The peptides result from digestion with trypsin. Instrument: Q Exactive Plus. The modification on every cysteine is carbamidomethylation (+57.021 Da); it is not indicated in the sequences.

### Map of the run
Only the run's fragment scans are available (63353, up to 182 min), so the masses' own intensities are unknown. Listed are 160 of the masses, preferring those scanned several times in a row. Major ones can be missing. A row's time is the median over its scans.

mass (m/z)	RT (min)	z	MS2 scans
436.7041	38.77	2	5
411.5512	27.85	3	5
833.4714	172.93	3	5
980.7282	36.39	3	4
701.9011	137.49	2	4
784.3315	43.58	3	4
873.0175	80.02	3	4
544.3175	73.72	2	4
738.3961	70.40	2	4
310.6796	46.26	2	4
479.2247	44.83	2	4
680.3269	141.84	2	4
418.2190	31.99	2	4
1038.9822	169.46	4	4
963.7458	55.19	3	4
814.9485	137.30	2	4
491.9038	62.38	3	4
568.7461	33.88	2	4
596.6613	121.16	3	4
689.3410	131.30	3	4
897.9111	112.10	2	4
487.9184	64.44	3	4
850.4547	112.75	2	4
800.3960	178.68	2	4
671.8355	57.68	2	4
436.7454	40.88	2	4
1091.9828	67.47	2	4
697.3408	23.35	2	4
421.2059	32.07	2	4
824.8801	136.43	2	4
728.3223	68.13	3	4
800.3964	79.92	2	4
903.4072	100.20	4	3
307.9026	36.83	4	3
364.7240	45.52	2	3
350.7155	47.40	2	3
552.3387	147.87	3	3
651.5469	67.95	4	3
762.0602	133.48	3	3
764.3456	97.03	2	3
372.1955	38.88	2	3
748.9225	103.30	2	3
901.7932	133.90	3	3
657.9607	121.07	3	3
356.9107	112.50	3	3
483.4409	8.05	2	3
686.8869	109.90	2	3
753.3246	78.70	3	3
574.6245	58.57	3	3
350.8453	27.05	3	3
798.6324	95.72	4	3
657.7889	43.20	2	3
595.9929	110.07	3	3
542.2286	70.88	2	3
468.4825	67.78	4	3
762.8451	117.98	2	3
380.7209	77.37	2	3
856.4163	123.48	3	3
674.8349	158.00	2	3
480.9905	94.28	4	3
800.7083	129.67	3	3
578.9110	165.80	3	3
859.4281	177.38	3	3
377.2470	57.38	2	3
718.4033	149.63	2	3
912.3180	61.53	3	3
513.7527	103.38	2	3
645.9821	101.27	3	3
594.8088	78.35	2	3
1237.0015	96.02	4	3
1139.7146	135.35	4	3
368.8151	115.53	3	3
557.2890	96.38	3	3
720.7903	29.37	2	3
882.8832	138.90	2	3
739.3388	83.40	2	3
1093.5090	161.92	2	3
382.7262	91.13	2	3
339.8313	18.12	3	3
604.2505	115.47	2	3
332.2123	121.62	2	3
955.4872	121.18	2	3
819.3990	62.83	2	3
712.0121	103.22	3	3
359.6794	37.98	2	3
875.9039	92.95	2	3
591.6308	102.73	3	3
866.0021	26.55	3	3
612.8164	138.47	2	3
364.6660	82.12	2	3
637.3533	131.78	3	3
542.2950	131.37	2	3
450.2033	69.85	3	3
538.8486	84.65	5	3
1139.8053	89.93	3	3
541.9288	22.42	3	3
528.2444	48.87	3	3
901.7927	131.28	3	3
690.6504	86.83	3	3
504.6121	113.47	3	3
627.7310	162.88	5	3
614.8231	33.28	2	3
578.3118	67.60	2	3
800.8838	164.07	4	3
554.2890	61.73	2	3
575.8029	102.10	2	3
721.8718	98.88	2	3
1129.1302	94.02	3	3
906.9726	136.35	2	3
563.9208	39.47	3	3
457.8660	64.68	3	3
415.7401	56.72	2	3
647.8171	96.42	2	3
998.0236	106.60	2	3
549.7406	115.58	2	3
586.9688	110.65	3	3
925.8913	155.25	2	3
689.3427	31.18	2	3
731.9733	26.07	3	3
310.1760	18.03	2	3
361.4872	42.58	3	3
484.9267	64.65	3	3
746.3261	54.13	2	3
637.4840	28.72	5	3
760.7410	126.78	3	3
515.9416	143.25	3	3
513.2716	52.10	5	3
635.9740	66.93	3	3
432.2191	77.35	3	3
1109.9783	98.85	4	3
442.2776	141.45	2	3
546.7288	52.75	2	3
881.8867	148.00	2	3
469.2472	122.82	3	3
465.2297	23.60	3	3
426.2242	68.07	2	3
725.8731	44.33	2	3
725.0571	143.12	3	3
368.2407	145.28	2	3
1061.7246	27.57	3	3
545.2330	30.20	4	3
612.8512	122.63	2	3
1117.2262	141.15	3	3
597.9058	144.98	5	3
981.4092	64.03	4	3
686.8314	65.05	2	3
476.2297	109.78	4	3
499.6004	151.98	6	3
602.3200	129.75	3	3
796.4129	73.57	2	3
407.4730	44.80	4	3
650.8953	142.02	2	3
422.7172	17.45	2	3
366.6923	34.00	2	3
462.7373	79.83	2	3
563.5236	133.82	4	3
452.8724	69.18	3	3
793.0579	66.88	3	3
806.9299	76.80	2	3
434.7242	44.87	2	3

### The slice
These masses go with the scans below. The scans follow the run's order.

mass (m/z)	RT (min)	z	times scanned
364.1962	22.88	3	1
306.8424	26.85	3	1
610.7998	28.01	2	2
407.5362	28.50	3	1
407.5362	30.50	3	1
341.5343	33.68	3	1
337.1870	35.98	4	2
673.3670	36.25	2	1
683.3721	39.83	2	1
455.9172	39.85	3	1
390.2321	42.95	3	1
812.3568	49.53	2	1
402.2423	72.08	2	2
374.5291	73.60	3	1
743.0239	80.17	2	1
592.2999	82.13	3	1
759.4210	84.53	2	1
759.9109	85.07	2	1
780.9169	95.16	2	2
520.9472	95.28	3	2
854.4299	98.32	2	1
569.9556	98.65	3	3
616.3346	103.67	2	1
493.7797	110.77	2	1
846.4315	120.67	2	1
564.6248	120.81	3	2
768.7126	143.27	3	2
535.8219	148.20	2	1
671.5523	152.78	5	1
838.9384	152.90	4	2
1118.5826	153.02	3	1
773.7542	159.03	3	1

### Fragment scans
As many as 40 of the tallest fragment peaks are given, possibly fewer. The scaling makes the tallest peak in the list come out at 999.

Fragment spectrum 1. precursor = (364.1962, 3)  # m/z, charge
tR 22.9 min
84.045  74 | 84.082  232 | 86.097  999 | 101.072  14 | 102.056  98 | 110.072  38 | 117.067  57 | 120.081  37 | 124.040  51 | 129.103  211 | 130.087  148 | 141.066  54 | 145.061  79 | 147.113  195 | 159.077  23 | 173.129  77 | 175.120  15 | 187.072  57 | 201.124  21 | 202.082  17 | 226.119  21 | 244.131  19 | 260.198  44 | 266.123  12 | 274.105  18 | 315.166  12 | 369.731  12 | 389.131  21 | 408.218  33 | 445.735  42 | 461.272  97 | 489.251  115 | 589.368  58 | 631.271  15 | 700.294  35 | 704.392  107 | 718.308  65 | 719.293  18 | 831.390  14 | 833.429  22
Ranking: {"LSGEDKSNIK": "99%"}
Explained peaks: 84.045: Imm-E-H2O, 84.082: Imm-K-NH3, 86.097: Imm-L/I, 102.056: Imm-E, 117.067: internal SG-CO, 129.103: y1-H2O+, 130.087: y1-NH3+, 145.061: internal SG, 147.113: y1+, 159.077: internal GE-CO, 173.129: a2+, 187.072: internal GE, 201.124: b2+, 202.082: internal SN, 244.131: internal DK, 260.198: y2+, 274.105: internal SGE, 315.166: internal SNI, 389.131: internal SGED, 408.218: y7-H2O++, 445.735: y8++, 461.272: y4+, 489.251: y9++, 589.368: y5+, 704.392: y6+, 831.390: b8+, 833.429: y7+

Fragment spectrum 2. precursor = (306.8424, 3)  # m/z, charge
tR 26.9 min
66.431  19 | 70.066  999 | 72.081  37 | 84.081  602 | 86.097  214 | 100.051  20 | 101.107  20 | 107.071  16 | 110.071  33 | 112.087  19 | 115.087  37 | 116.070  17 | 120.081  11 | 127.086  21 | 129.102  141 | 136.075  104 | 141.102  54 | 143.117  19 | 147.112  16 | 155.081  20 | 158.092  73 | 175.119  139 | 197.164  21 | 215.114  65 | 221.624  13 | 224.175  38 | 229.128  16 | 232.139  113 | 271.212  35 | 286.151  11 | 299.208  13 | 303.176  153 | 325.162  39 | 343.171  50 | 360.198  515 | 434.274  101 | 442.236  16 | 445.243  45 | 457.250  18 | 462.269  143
Ranking: {"KIYGPGAGR": "99%"}
Explained peaks: 70.066: Imm-P, 84.081: Imm-K-NH3, 86.097: Imm-L/I, 101.107: a1+, 112.087: Imm-R-NH3, 127.086: internal GP-CO, 136.075: Imm-Y, 155.081: internal GP, 158.092: y1-NH3+, 175.119: y1+, 215.114: y2-NH3+, 224.175: b2-H2O+, 229.128: y5++, 232.139: y2+, 286.151: y3-NH3+, 303.176: y3+, 343.171: y4-NH3+, 360.198: y4+, 434.274: a4+, 445.243: b4-NH3+, 457.250: y5+, 462.269: b4+

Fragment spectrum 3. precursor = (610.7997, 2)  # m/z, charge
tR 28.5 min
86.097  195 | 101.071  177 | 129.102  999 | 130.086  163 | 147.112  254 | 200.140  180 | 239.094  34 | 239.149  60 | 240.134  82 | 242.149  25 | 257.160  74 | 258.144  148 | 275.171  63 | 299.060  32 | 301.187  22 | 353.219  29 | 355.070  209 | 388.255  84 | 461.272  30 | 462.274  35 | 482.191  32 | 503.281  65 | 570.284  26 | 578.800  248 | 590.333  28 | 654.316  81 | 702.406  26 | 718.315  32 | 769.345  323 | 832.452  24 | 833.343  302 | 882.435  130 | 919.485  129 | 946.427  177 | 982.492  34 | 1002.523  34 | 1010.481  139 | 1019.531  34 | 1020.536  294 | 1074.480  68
Ranking: {"LM[Oxidation]RDADDLQK": "90%"}
Explained peaks: 86.097: Imm-L/I, 101.071: Imm-Q, 129.102: y1-H2O+, 130.086: y1-NH3+, 147.112: y1+, 257.160: y2-H2O+, 258.144: y2-NH3+, 275.171: y2+, 388.255: y3+, 503.281: y4+, 578.800: p-CH4SO++, 654.316: b6-CH4SO+, 718.315: b6+, 769.345: b7-CH4SO+, 833.343: b7+, 882.435: b8-CH4SO+, 946.427: b8+, 1010.481: b9-CH4SO+, 1074.480: b9+

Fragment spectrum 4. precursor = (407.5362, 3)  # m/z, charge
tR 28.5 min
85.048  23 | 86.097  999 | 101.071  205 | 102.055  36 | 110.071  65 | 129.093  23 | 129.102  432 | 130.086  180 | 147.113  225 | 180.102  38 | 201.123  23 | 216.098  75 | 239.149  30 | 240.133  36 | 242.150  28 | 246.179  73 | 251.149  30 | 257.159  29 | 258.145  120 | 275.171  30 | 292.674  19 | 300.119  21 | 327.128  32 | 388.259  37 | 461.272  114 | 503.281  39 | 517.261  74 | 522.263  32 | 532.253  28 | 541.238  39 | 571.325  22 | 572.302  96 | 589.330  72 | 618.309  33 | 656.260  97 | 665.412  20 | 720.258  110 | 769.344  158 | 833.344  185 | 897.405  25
The same neutral mass as scan 3, at another charge and at about the same time. The peaks in common include scan 3's b7+, y1+, y2+, y3+ and y4+.
Ranking: {"LM[Oxidation]RDADDLQK": "99%"}
Explained peaks: 86.097: Imm-L/I, 101.071: Imm-Q, 129.102: y1-H2O+, 130.086: y1-NH3+, 147.113: y1+, 242.150: internal LQ, 257.159: y2-H2O+, 258.145: y2-NH3+, 275.171: y2+, 388.259: y3+, 503.281: y4+, 532.253: b4+, 618.309: y5+, 769.344: b7-CH4SO+, 833.344: b7+

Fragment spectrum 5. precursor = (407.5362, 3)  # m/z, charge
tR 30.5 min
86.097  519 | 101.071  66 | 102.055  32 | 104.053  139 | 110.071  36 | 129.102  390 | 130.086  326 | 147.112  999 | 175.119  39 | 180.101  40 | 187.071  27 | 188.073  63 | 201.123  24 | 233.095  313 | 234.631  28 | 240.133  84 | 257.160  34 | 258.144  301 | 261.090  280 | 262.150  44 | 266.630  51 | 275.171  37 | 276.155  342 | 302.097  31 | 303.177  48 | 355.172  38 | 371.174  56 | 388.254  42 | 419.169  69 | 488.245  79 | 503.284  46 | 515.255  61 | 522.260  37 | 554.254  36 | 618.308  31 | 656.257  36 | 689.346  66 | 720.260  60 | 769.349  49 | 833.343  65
Same precursor as scan 4, but 2 min later. Shared peaks include scan 4's b7+, y1+, y2+, y3+, y4+ and y5+.
Ranking: {"LM[Oxidation]RDADDLQK": "99%"}
Explained peaks: 86.097: Imm-L/I, 101.071: Imm-Q, 104.053: Imm-M, 129.102: y1-H2O+, 130.086: y1-NH3+, 147.112: y1+, 187.071: internal DA, 257.160: y2-H2O+, 258.144: y2-NH3+, 266.630: b4++, 275.171: y2+, 302.097: internal DAD, 388.254: y3+, 419.169: internal M[Oxidation]RD, 503.284: y4+, 522.260: y9-CH4SO++, 554.254: y9++, 618.308: y5+, 689.346: y6+, 769.349: b7-CH4SO+, 833.343: b7+

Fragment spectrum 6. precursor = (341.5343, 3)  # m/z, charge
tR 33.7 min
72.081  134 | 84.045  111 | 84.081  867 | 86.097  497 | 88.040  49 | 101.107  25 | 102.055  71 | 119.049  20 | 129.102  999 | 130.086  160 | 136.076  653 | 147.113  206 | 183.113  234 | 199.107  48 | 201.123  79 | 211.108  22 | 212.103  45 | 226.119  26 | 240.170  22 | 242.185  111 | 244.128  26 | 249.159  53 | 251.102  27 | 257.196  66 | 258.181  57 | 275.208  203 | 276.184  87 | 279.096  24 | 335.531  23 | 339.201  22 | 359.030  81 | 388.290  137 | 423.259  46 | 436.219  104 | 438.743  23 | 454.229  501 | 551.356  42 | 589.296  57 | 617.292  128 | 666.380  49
Ranking: {"KIDDKYLK": "90%", "EVKDYLKK": "5%"}
Explained peaks, taking the likeliest candidate: 84.081: Imm-K-NH3, 86.097: Imm-L/I, 88.040: Imm-D, 101.107: a1+, 129.102: y1-H2O+, 130.086: y1-NH3+, 136.076: Imm-Y, 147.113: y1+, 242.185: b2+, 276.184: y4++, 335.531: p-H2O+++, 339.201: b3-H2O+, 423.259: y3+, 438.743: b7++, 454.229: b4-H2O+, 551.356: y4+, 666.380: y5+

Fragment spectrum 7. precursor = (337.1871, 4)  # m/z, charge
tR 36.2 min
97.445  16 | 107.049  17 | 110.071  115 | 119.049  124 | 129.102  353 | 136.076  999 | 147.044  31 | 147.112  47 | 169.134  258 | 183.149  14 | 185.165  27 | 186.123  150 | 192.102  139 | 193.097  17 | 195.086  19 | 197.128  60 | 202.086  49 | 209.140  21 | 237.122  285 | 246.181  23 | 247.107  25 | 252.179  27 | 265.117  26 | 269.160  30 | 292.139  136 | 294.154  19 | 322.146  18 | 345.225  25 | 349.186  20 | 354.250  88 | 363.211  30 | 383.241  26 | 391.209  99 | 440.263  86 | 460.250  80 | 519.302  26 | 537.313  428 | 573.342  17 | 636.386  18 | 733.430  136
Ranking: {"YTYGKPVPGHVK": "99%"}
Explained peaks: 110.071: Imm-H, 129.102: y1-H2O+, 136.076: Imm-Y, 147.112: y1+, 169.134: internal PV-CO, 186.123: internal GK, 195.086: internal GH, 197.128: internal PV, 237.122: a2+, 246.181: y2+, 247.107: b2-H2O+, 265.117: b2+, 269.160: y5++, 292.139: internal PGH, 294.154: internal GHV, 349.186: internal YGK, 383.241: y3+, 391.209: internal VPGH, 440.263: y4+, 537.313: y5+, 636.386: y6+, 733.430: y7+

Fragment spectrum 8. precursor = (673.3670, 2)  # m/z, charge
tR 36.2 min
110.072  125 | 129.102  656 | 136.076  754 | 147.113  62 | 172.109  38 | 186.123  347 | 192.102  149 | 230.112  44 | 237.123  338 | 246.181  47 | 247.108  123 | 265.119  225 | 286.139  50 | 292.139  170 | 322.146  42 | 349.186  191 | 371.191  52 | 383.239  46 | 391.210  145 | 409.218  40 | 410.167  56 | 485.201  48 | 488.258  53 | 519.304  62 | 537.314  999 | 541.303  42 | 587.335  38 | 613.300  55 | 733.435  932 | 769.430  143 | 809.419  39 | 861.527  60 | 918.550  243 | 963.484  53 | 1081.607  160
The same neutral mass as scan 7, in a different charge state and at about the same time. Recurring here: that scan's b2+, y1+, y2+, y3+, y5+ and y7+.
Ranking: {"YTYGKPVPGHVK": "99%"}
Explained peaks: 110.072: Imm-H, 129.102: y1-H2O+, 136.076: Imm-Y, 147.113: y1+, 186.123: internal GK, 237.123: a2+, 246.181: y2+, 247.108: b2-H2O+, 265.119: b2+, 292.139: internal PGH, 349.186: internal YGK, 383.239: y3+, 391.210: internal VPGH, 410.167: b3-H2O+, 485.201: b4+, 488.258: internal PVPGH, 537.314: y5+, 541.303: y10++, 613.300: b5+, 733.435: y7+, 809.419: b7+, 861.527: y8+, 918.550: y9+, 963.484: b9+, 1081.607: y10+

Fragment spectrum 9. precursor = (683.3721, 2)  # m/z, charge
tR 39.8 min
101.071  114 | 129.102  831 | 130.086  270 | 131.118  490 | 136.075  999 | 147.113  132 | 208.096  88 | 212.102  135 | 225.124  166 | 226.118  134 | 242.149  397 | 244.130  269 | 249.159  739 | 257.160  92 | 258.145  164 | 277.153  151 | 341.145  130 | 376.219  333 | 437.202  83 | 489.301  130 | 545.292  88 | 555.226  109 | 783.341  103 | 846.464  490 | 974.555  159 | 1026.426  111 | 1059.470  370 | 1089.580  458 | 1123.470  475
Ranking: {"YLDKTQQLTQK": "99%"}
Explained peaks: 101.071: Imm-Q, 129.102: y1-H2O+, 130.086: y1-NH3+, 136.075: Imm-Y, 147.113: y1+, 242.149: internal QL, 244.130: internal DK, 249.159: a2+, 257.160: y2-H2O+, 258.145: y2-NH3+, 277.153: b2+, 376.219: y3+, 489.301: y4+, 545.292: y9++, 846.464: y7+, 974.555: y8+, 1089.580: y9+

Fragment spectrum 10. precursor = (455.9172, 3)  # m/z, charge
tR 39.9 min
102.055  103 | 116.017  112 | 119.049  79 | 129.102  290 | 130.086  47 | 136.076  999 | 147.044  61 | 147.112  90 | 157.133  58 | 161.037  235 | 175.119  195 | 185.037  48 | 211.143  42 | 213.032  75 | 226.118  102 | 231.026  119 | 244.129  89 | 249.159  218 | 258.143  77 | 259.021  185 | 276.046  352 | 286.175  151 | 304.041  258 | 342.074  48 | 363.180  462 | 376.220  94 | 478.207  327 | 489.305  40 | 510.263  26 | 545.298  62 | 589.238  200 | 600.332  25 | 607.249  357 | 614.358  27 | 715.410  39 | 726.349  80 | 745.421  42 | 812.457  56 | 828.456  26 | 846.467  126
The same neutral mass as scan 9, at another charge and at about the same time. The peaks in common include scan 9's y1+, y3+, y4+, y7+ and y9++.
Ranking: {"YLDKTQQLTQK": "99%"}
Explained peaks: 129.102: y1-H2O+, 130.086: y1-NH3+, 136.076: Imm-Y, 147.112: y1+, 249.159: a2+, 258.143: y2-NH3+, 376.220: y3+, 489.305: y4+, 545.298: y9++, 600.332: y5-NH3+, 745.421: y6+, 828.456: y7-H2O+, 846.467: y7+

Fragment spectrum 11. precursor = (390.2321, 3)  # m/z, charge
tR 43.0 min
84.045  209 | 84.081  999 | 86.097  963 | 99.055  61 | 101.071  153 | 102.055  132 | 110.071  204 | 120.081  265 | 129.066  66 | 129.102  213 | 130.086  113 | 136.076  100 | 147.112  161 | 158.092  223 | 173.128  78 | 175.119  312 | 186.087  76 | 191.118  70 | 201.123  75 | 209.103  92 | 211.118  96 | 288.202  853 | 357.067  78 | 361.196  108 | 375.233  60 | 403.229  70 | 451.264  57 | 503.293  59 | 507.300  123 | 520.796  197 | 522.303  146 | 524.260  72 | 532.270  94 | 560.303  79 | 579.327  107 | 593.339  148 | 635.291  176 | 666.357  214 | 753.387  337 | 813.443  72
Ranking: {"KARPALEDLR": "99%"}
Explained peaks: 84.045: Imm-E-H2O, 84.081: Imm-K-NH3, 86.097: Imm-L/I, 102.055: Imm-E, 158.092: y1-NH3+, 175.119: y1+, 288.202: y2+, 403.229: y3+, 507.300: b5-NH3+, 520.796: y9++, 532.270: y4+, 813.443: y7+

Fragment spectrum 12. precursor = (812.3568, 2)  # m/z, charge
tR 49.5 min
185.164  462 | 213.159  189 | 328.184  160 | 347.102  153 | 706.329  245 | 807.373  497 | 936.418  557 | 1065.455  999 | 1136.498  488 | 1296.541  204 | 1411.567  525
Ranking: {"VLDCAEETNSAVCR": "99%"}
Explained peaks: 185.164: a2+, 213.159: b2+, 328.184: b3+, 347.102: internal DCA, 706.329: y6+, 807.373: y7+, 936.418: y8+, 1065.455: y9+, 1136.498: y10+, 1296.541: y11+, 1411.567: y12+

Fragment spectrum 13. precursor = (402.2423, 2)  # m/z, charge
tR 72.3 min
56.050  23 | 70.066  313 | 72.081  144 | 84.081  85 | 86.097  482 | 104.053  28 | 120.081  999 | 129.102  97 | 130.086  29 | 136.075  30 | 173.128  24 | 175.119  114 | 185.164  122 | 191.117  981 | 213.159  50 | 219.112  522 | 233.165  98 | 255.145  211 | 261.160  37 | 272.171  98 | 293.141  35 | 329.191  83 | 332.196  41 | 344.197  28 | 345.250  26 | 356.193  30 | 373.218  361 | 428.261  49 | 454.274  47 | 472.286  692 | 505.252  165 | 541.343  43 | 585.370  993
Ranking: {"AFLVTPR": "99%"}
Explained peaks: 70.066: Imm-P, 72.081: Imm-V, 86.097: Imm-L/I, 120.081: Imm-F, 175.119: y1+, 185.164: internal LV-CO, 191.117: a2+, 213.159: internal LV, 219.112: b2+, 233.165: internal FL-CO, 255.145: y2-NH3+, 261.160: internal FL, 272.171: y2+, 332.196: b3+, 356.193: y3-NH3+, 373.218: y3+, 454.274: y4-H2O+, 472.286: y4+, 585.370: y5+

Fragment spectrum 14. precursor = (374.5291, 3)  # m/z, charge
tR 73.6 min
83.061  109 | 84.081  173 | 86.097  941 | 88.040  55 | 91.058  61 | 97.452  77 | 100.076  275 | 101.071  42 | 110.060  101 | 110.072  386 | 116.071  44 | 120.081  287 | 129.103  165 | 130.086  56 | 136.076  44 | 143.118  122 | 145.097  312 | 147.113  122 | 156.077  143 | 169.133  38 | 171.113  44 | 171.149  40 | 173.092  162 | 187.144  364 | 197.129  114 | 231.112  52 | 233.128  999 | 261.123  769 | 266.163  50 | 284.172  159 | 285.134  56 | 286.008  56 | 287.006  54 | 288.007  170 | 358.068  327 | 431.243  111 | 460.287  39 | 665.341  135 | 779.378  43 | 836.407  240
Ranking: {"ATLGNSFFHK": "99%"}
Explained peaks: 84.081: Imm-K-NH3, 86.097: Imm-L/I, 110.072: Imm-H, 120.081: Imm-F, 129.103: y1-H2O+, 130.086: y1-NH3+, 145.097: a2+, 147.113: y1+, 173.092: b2+, 266.163: y2-H2O+, 284.172: y2+, 431.243: y3+, 665.341: y5+, 779.378: y6+, 836.407: y7+

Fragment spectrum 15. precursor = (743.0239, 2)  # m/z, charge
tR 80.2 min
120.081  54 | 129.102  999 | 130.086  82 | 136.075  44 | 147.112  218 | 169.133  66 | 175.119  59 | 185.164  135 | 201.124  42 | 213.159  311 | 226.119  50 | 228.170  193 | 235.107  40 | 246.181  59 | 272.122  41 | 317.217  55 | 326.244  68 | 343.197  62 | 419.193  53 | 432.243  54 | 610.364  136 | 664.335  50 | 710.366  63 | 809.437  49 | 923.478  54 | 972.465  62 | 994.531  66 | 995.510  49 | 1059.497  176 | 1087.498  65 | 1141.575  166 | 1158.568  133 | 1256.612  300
Ranking: unidentified

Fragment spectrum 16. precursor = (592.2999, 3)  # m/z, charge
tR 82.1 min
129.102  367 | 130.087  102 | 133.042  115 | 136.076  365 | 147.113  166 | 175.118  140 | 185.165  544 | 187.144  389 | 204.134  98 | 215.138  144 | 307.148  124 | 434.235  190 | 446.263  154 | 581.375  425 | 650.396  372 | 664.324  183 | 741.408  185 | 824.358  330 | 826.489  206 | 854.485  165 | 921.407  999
Ranking: {"TLRPICLPCTEGTTR": "99%"}
Explained peaks: 133.042: Imm-C(cam), 175.118: y1+, 187.144: a2+, 215.138: b2+, 434.235: y4+, 581.375: b5+, 664.324: y6+, 741.408: b6+, 824.358: y7+, 826.489: a7+, 854.485: b7+, 921.407: y8+

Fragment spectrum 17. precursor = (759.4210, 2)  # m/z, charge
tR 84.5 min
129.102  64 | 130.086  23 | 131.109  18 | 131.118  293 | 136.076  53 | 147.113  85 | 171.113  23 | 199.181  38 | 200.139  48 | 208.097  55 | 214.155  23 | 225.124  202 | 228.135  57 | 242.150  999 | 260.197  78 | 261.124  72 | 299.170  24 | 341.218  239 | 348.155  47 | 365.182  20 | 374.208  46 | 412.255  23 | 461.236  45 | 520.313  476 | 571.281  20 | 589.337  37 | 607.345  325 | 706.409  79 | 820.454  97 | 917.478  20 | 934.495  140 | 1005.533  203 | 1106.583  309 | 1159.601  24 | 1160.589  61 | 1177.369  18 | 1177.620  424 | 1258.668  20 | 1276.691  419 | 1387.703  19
Ranking: {"LQVATANNVSPYIK": "99%"}
Explained peaks: 129.102: y1-H2O+, 130.086: y1-NH3+, 136.076: Imm-Y, 147.113: y1+, 171.113: internal VA, 200.139: internal QV-CO, 214.155: a2+, 225.124: b2-NH3+, 228.135: internal QV, 242.150: b2+, 260.197: y2+, 261.124: internal PY, 299.170: internal QVA, 341.218: b3+, 348.155: internal SPY, 374.208: internal PYI, 412.255: b4+, 461.236: internal SPYI, 520.313: y4+, 589.337: y5-H2O+, 607.345: y5+, 706.409: y6+, 820.454: y7+, 917.478: y8-NH3+, 934.495: y8+, 1005.533: y9+, 1106.583: y10+, 1159.601: y11-H2O+, 1160.589: y11-NH3+, 1177.620: y11+, 1258.668: y12-H2O+, 1276.691: y12+

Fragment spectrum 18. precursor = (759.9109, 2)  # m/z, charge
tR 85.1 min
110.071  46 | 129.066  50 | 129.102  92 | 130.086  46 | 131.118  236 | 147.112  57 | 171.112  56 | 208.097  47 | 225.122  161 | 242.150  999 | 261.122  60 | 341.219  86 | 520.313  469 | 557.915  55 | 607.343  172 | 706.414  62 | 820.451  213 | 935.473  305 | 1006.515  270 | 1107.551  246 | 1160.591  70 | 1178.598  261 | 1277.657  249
Relative to scan 17, this peptide measures about 0.98 Da heavier. Shared peaks include that scan's b2+, b3+, y1+, y4+, y5+, y6+ and y7+. Shifted by that mass: that scan's y8+ to 935.473, y9+ to 1006.515, y10+ to 1107.551, y11+ to 1178.598, y12+ to 1277.657.
Ranking: {"LQVATAN[Deamidated]NVSPYIK": "95%", "LQVATANN[Deamidated]VSPYIK": "5%"}
Explained peaks, taking the likeliest candidate: 129.102: y1-H2O+, 130.086: y1-NH3+, 147.112: y1+, 171.112: internal VA, 225.122: b2-NH3+, 242.150: b2+, 261.122: internal PY, 341.219: b3+, 520.313: y4+, 607.343: y5+, 706.414: y6+, 820.451: y7+, 935.473: y8+, 1006.515: y9+, 1107.551: y10+, 1160.591: y11-H2O+, 1178.598: y11+, 1277.657: y12+

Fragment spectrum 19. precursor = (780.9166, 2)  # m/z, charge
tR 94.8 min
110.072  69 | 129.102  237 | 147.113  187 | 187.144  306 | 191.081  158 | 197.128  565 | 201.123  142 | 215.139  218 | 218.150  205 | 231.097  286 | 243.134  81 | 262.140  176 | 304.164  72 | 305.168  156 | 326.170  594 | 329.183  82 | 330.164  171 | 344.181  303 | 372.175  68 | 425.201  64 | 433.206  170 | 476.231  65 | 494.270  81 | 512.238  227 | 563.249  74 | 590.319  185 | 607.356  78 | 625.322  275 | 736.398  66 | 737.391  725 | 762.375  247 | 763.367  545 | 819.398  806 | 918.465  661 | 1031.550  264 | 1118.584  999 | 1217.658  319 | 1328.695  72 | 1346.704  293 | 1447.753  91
Ranking: {"ITEVSLVGHLSYDK": "99%"}
Explained peaks: 110.072: Imm-H, 129.102: y1-H2O+, 147.113: y1+, 187.144: a2+, 197.128: b2-H2O+, 201.123: internal SL, 215.139: b2+, 231.097: internal TE, 262.140: y2+, 326.170: b3-H2O+, 330.164: internal TEV, 344.181: b3+, 425.201: y3+, 512.238: y4+, 625.322: y5+, 762.375: y6+, 819.398: y7+, 918.465: y8+, 1031.550: y9+, 1118.584: y10+, 1217.658: y11+, 1328.695: y12-H2O+, 1346.704: y12+, 1447.753: y13+

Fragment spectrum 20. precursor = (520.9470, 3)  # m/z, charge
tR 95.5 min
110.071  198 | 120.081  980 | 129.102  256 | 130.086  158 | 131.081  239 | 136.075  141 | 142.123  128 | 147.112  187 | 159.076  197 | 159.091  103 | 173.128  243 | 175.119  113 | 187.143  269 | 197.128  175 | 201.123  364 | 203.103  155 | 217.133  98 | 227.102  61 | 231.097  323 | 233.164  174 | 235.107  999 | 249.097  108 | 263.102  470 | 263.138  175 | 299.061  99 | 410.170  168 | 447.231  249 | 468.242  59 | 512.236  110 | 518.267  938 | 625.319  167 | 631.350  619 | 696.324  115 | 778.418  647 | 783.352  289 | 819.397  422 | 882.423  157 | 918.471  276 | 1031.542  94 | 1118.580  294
The same neutral mass as scan 19, at another charge. Shared peaks include scan 19's y1+, y4+, y5+, y7+, y8+, y9+ and y10+.
Ranking: {"ITEVSLVGHLSYDK": "99%"}
Explained peaks: 110.071: Imm-H, 129.102: y1-H2O+, 130.086: y1-NH3+, 136.075: Imm-Y, 147.112: y1+, 187.143: a2+, 197.128: b2-H2O+, 512.236: y4+, 625.319: y5+, 819.397: y7+, 918.471: y8+, 1031.542: y9+, 1118.580: y10+

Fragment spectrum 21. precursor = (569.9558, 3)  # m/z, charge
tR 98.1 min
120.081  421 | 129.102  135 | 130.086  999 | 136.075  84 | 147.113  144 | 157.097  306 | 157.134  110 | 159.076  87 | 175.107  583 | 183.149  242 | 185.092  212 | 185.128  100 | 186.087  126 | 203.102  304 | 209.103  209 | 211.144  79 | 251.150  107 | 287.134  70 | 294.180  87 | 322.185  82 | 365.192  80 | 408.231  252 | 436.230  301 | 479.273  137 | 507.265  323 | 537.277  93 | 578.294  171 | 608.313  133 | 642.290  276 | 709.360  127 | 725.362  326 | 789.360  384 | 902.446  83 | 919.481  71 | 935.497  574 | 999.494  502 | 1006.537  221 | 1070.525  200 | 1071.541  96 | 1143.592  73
Ranking: {"TTANLHAPIFSM[Oxidation]NFK": "99%"}
Explained peaks: 120.081: Imm-F, 129.102: y1-H2O+, 130.086: y1-NH3+, 147.113: y1+, 175.107: a2+, 183.149: internal PI-CO, 185.092: b2-H2O+, 186.087: internal AN, 203.102: b2+, 209.103: internal HA, 211.144: internal PI, 251.150: internal LH, 287.134: internal TAN, 294.180: y2+, 322.185: internal LHA, 365.192: internal NLH, 436.230: internal ANLH, 578.294: y5-CH4SO+, 642.290: y5+, 709.360: b7+, 725.362: y6-CH4SO+, 789.360: y6+, 902.446: y7+, 935.497: y8-CH4SO+, 999.494: y8+, 1006.537: y9-CH4SO+, 1070.525: y9+, 1143.592: y10-CH4SO+

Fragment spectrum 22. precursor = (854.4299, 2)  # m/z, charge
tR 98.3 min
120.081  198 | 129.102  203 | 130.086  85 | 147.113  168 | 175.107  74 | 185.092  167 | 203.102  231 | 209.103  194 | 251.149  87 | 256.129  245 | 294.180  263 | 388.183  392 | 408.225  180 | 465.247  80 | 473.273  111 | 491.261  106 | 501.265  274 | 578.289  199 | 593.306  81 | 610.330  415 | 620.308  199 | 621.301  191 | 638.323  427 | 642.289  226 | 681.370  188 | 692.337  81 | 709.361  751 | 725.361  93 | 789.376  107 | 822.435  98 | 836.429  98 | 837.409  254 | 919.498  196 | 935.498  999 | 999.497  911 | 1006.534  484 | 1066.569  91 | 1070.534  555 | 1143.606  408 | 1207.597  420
The same neutral mass as scan 21, in a different charge state and at about the same time. The peaks in common include scan 21's b2+, b7+, y1+, y2+, y5+, y8+ and y9+.
Ranking: {"TTANLHAPIFSM[Oxidation]NFK": "99%"}
Explained peaks: 120.081: Imm-F, 129.102: y1-H2O+, 130.086: y1-NH3+, 147.113: y1+, 175.107: a2+, 185.092: b2-H2O+, 203.102: b2+, 209.103: internal HA, 251.149: internal LH, 256.129: b3-H2O+, 294.180: y2+, 388.183: b4+, 408.225: y3+, 473.273: a5+, 491.261: y4-CH4SO+, 501.265: b5+, 578.289: y5-CH4SO+, 610.330: a6+, 620.308: b6-H2O+, 621.301: b6-NH3+, 638.323: b6+, 642.289: y5+, 681.370: a7+, 692.337: b7-NH3+, 709.361: b7+, 725.361: y6-CH4SO+, 822.435: p-CH4SO++, 919.498: b9+, 935.498: y8-CH4SO+, 999.497: y8+, 1006.534: y9-CH4SO+, 1066.569: b10+, 1070.534: y9+, 1207.597: y10+

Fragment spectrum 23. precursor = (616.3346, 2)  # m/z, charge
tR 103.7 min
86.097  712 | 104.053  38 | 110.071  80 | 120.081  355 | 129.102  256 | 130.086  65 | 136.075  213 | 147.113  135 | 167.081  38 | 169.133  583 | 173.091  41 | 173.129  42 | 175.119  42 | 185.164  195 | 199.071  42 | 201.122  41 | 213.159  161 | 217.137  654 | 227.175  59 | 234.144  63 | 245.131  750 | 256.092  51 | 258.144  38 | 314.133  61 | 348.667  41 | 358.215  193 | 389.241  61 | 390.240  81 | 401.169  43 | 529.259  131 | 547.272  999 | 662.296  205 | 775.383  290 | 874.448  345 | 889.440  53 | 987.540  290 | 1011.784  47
Ranking: {"LMIVLDPSESK": "99%"}
Explained peaks: 86.097: Imm-L/I, 104.053: Imm-M, 129.102: y1-H2O+, 130.086: y1-NH3+, 147.113: y1+, 185.164: internal IV-CO, 213.159: internal IV, 217.137: a2+, 234.144: y2+, 245.131: b2+, 314.133: internal PSE, 358.215: b3+, 401.169: internal PSES, 529.259: y5-H2O+, 547.272: y5+, 662.296: y6+, 775.383: y7+, 874.448: y8+, 987.540: y9+

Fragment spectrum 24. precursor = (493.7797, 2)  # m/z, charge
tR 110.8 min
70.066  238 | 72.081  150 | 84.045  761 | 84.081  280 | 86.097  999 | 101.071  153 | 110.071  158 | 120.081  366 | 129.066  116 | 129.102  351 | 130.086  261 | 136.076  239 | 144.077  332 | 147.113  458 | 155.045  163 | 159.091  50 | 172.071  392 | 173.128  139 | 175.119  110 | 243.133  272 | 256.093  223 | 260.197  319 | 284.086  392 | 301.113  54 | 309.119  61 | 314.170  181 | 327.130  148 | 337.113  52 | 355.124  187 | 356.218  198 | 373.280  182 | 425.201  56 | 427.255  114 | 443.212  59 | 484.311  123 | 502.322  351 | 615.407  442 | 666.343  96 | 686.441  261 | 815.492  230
Ranking: {"[Carbamyl]-QEALELIK": "65%", "another sequence or form": "35%"}
Explained peaks: 84.045: Imm-E-H2O, 84.081: Imm-K-NH3, 86.097: Imm-L/I, 101.071: Imm-Q, 129.102: y1-H2O+, 130.086: y1-NH3+, 144.077: a1+, 147.113: y1+, 172.071: b1+, 243.133: internal LE, 260.197: y2+, 284.086: b2-NH3+, 301.113: b2+, 314.170: internal EAL, 355.124: b3-NH3+, 356.218: internal LEL, 373.280: y3+, 427.255: internal ALEL, 443.212: internal EALE, 484.311: y4-H2O+, 502.322: y4+, 615.407: y5+, 686.441: y6+, 815.492: y7+

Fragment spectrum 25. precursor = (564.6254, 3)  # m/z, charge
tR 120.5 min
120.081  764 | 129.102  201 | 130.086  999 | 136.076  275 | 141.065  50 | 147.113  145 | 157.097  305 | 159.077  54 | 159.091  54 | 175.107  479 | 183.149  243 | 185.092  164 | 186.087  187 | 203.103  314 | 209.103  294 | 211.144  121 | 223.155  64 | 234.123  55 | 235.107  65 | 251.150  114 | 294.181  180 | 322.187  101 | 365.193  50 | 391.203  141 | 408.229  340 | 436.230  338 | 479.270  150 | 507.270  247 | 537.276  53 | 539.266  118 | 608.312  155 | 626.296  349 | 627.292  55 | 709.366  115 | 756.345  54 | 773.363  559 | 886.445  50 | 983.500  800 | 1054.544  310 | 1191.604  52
Against scan 22, the neutral mass is about 15.99 Da lighter. Recurring here: scan 22's b2+, b7+, y1+, y2+ and y3+. Shifted by that mass: that scan's y5+ to 626.296, y8+ to 983.500, y9+ to 1054.544, y10+ to 1191.604.
Ranking: {"TTANLHAPIFSMNFK": "99%"}
Explained peaks: 120.081: Imm-F, 129.102: y1-H2O+, 130.086: y1-NH3+, 147.113: y1+, 175.107: a2+, 183.149: internal PI-CO, 185.092: b2-H2O+, 186.087: internal AN, 203.103: b2+, 209.103: internal HA, 211.144: internal PI, 223.155: internal LH-CO, 235.107: internal FS, 251.150: internal LH, 294.181: y2+, 322.187: internal LHA, 365.193: internal NLH, 391.203: y3-NH3+, 408.229: y3+, 436.230: internal ANLH, 539.266: y4+, 626.296: y5+, 709.366: b7+, 756.345: y6-NH3+, 773.363: y6+, 886.445: y7+, 983.500: y8+, 1054.544: y9+, 1191.604: y10+

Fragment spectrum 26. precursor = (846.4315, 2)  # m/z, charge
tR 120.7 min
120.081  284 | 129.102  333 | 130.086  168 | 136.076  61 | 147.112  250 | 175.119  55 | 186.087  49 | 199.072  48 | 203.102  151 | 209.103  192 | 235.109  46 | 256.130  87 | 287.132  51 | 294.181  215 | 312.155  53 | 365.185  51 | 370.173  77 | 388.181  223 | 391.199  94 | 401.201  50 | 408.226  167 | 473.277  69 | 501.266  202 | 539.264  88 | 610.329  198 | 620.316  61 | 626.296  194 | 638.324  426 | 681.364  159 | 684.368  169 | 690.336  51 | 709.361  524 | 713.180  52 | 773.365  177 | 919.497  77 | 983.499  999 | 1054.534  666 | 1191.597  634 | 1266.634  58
The same neutral mass as scan 25, at another charge and at about the same time. Recurring here: that scan's y2+, y3+, y4+, y5+, y6+, y8+, y9+ and y10+.
Ranking: {"TTANLHAPIFSMNFK": "99%"}
Explained peaks: 120.081: Imm-F, 129.102: y1-H2O+, 130.086: y1-NH3+, 147.112: y1+, 186.087: internal AN, 203.102: b2+, 209.103: internal HA, 235.109: internal FS, 256.130: b3-H2O+, 287.132: internal TAN, 294.181: y2+, 370.173: b4-H2O+, 388.181: b4+, 391.199: y3-NH3+, 408.226: y3+, 501.266: b5+, 539.264: y4+, 610.329: a6+, 620.316: b6-H2O+, 626.296: y5+, 638.324: b6+, 681.364: a7+, 709.361: b7+, 773.365: y6+, 919.497: b9+, 983.499: y8+, 1054.534: y9+, 1191.597: y10+, 1266.634: b12-H2O+

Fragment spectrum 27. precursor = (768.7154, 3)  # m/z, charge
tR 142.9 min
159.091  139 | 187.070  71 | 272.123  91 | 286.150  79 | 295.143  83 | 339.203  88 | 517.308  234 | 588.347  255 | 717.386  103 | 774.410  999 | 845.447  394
Ranking: {"VDGIWNVEVGENFAGEATLQR": "90%"}
Explained peaks: 159.091: Imm-W, 187.070: internal GE, 272.123: b3+, 286.150: y2-NH3+, 517.308: y4+, 588.347: y5+, 717.386: y6+, 774.410: y7+, 845.447: y8+

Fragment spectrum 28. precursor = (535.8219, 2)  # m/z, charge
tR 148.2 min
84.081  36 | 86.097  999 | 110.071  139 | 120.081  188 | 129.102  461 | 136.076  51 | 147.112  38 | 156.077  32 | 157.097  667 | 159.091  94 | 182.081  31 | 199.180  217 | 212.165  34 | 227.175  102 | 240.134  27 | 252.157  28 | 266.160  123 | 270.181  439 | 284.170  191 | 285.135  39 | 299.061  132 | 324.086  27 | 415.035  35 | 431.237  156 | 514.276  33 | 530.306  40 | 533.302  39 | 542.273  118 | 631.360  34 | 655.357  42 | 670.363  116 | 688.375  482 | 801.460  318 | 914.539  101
Ranking: unassigned

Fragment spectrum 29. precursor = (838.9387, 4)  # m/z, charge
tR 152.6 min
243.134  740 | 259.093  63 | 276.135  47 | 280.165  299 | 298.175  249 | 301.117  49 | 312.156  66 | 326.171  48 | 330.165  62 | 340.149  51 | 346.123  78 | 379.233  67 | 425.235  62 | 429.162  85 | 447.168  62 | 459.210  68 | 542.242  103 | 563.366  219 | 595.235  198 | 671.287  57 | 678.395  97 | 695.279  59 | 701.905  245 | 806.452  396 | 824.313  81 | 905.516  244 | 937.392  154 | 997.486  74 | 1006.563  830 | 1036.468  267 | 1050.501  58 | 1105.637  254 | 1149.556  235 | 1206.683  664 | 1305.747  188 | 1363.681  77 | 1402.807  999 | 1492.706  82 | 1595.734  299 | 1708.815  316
Ranking: {"LESEETIVLEAHDAQGDIPVTVTVQDFLKR": "90%"}
Explained peaks: 243.134: b2+, 259.093: internal EE, 280.165: internal PVT-H2O, 298.175: internal PVT, 301.117: internal QGD, 312.156: b3-H2O+, 326.171: internal DIP, 330.165: b3+, 346.123: internal ESE, 459.210: b4+, 563.366: y4+, 671.287: b6-H2O+, 678.395: y5+, 701.905: y12++, 806.452: y6+, 905.516: y7+, 1006.563: y8+, 1105.637: y9+, 1206.683: y10+, 1305.747: y11+, 1402.807: y12+

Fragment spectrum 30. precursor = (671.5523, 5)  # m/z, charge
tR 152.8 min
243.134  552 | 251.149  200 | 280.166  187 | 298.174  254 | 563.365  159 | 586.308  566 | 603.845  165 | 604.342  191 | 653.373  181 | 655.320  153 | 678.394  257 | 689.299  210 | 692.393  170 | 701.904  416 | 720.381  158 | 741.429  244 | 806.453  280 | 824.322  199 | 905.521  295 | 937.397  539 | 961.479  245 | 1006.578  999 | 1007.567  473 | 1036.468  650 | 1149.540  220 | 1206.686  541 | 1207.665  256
Ranking: {"LESEETIVLEAHDAQGDIPVTVTVQDFLKR at M+1": "90%"}
Explained peaks: 243.134: b2+, 280.166: internal PVT-H2O, 298.174: internal PVT, 563.365: y4+, 603.845: y10++, 604.342: y10++ M+1, 678.394: y5+, 689.299: b6+, 701.904: y12++, 806.453: y6+, 905.521: y7+, 1006.578: y8+, 1206.686: y10+

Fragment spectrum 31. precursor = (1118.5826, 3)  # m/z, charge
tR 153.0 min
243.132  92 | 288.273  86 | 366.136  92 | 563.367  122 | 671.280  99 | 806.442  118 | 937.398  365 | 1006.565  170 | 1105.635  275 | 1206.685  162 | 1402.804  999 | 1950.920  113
Ranking: {"LESEETIVLEAHDAQGDIPVTVTVQDFLKR at M+1": "60%", "another sequence or form": "40%"}
Explained peaks: 243.132: b2+, 563.367: y4+, 671.280: b6-H2O+, 806.442: y6+, 1006.565: y8+, 1105.635: y9+, 1206.685: y10+, 1402.804: y12+, 1950.920: b18+

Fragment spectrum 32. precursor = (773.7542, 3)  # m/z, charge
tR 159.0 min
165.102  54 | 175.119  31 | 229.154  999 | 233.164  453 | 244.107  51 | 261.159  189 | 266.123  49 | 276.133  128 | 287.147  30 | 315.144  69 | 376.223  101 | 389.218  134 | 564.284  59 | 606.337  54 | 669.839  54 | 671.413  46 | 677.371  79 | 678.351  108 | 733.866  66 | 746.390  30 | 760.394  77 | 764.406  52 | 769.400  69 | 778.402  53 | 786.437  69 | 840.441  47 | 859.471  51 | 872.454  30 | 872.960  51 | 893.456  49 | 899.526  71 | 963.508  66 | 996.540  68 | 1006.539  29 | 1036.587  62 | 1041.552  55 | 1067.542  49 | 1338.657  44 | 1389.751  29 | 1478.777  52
Ranking: {"IFQWQNIHLAGGLHQLSFPL": "90%"}
Explained peaks: 229.154: y2+, 233.164: a2+, 261.159: b2+, 266.123: internal HQ, 276.133: internal FQ, 287.147: internal QW-CO, 315.144: internal QW, 376.223: y3+, 389.218: b3+, 872.454: b15++, 872.960: b15++ M+1, 963.508: b17-H2O++, 1067.542: b8+, 1389.751: y13+, 1478.777: b13+

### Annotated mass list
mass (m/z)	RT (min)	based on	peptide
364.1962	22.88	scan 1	LSGEDKSNIK
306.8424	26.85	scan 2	KIYGPGAGR
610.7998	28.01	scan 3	LM[Oxidation]RDADDLQK
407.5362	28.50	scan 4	LM[Oxidation]RDADDLQK
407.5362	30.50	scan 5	LM[Oxidation]RDADDLQK
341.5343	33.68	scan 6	KIDDKYLK
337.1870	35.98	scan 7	YTYGKPVPGHVK
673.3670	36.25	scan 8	YTYGKPVPGHVK
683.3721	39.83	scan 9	YLDKTQQLTQK
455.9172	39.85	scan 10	YLDKTQQLTQK
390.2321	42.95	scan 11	KARPALEDLR
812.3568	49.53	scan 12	VLDCAEETNSAVCR
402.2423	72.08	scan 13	AFLVTPR
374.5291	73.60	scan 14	ATLGNSFFHK
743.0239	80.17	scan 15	unknown
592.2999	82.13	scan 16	TLRPICLPCTEGTTR
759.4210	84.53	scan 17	LQVATANNVSPYIK
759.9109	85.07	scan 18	LQVATAN[Deamidated]NVSPYIK (site uncertain)
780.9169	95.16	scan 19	ITEVSLVGHLSYDK
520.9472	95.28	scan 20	ITEVSLVGHLSYDK
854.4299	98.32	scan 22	TTANLHAPIFSM[Oxidation]NFK
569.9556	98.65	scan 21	TTANLHAPIFSM[Oxidation]NFK
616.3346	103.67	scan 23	LMIVLDPSESK
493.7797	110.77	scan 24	[Carbamyl]-QEALELIK (uncertain)
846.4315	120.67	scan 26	TTANLHAPIFSMNFK
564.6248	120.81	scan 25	TTANLHAPIFSMNFK
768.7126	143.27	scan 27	VDGIWNVEVGENFAGEATLQR
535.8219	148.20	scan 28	unknown
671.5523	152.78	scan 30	LESEETIVLEAHDAQGDIPVTVTVQDFLKR at M+1
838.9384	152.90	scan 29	LESEETIVLEAHDAQGDIPVTVTVQDFLKR
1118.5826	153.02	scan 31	LESEETIVLEAHDAQGDIPVTVTVQDFLKR at M+1 (uncertain)
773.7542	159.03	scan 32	IFQWQNIHLAGGLHQLSFPL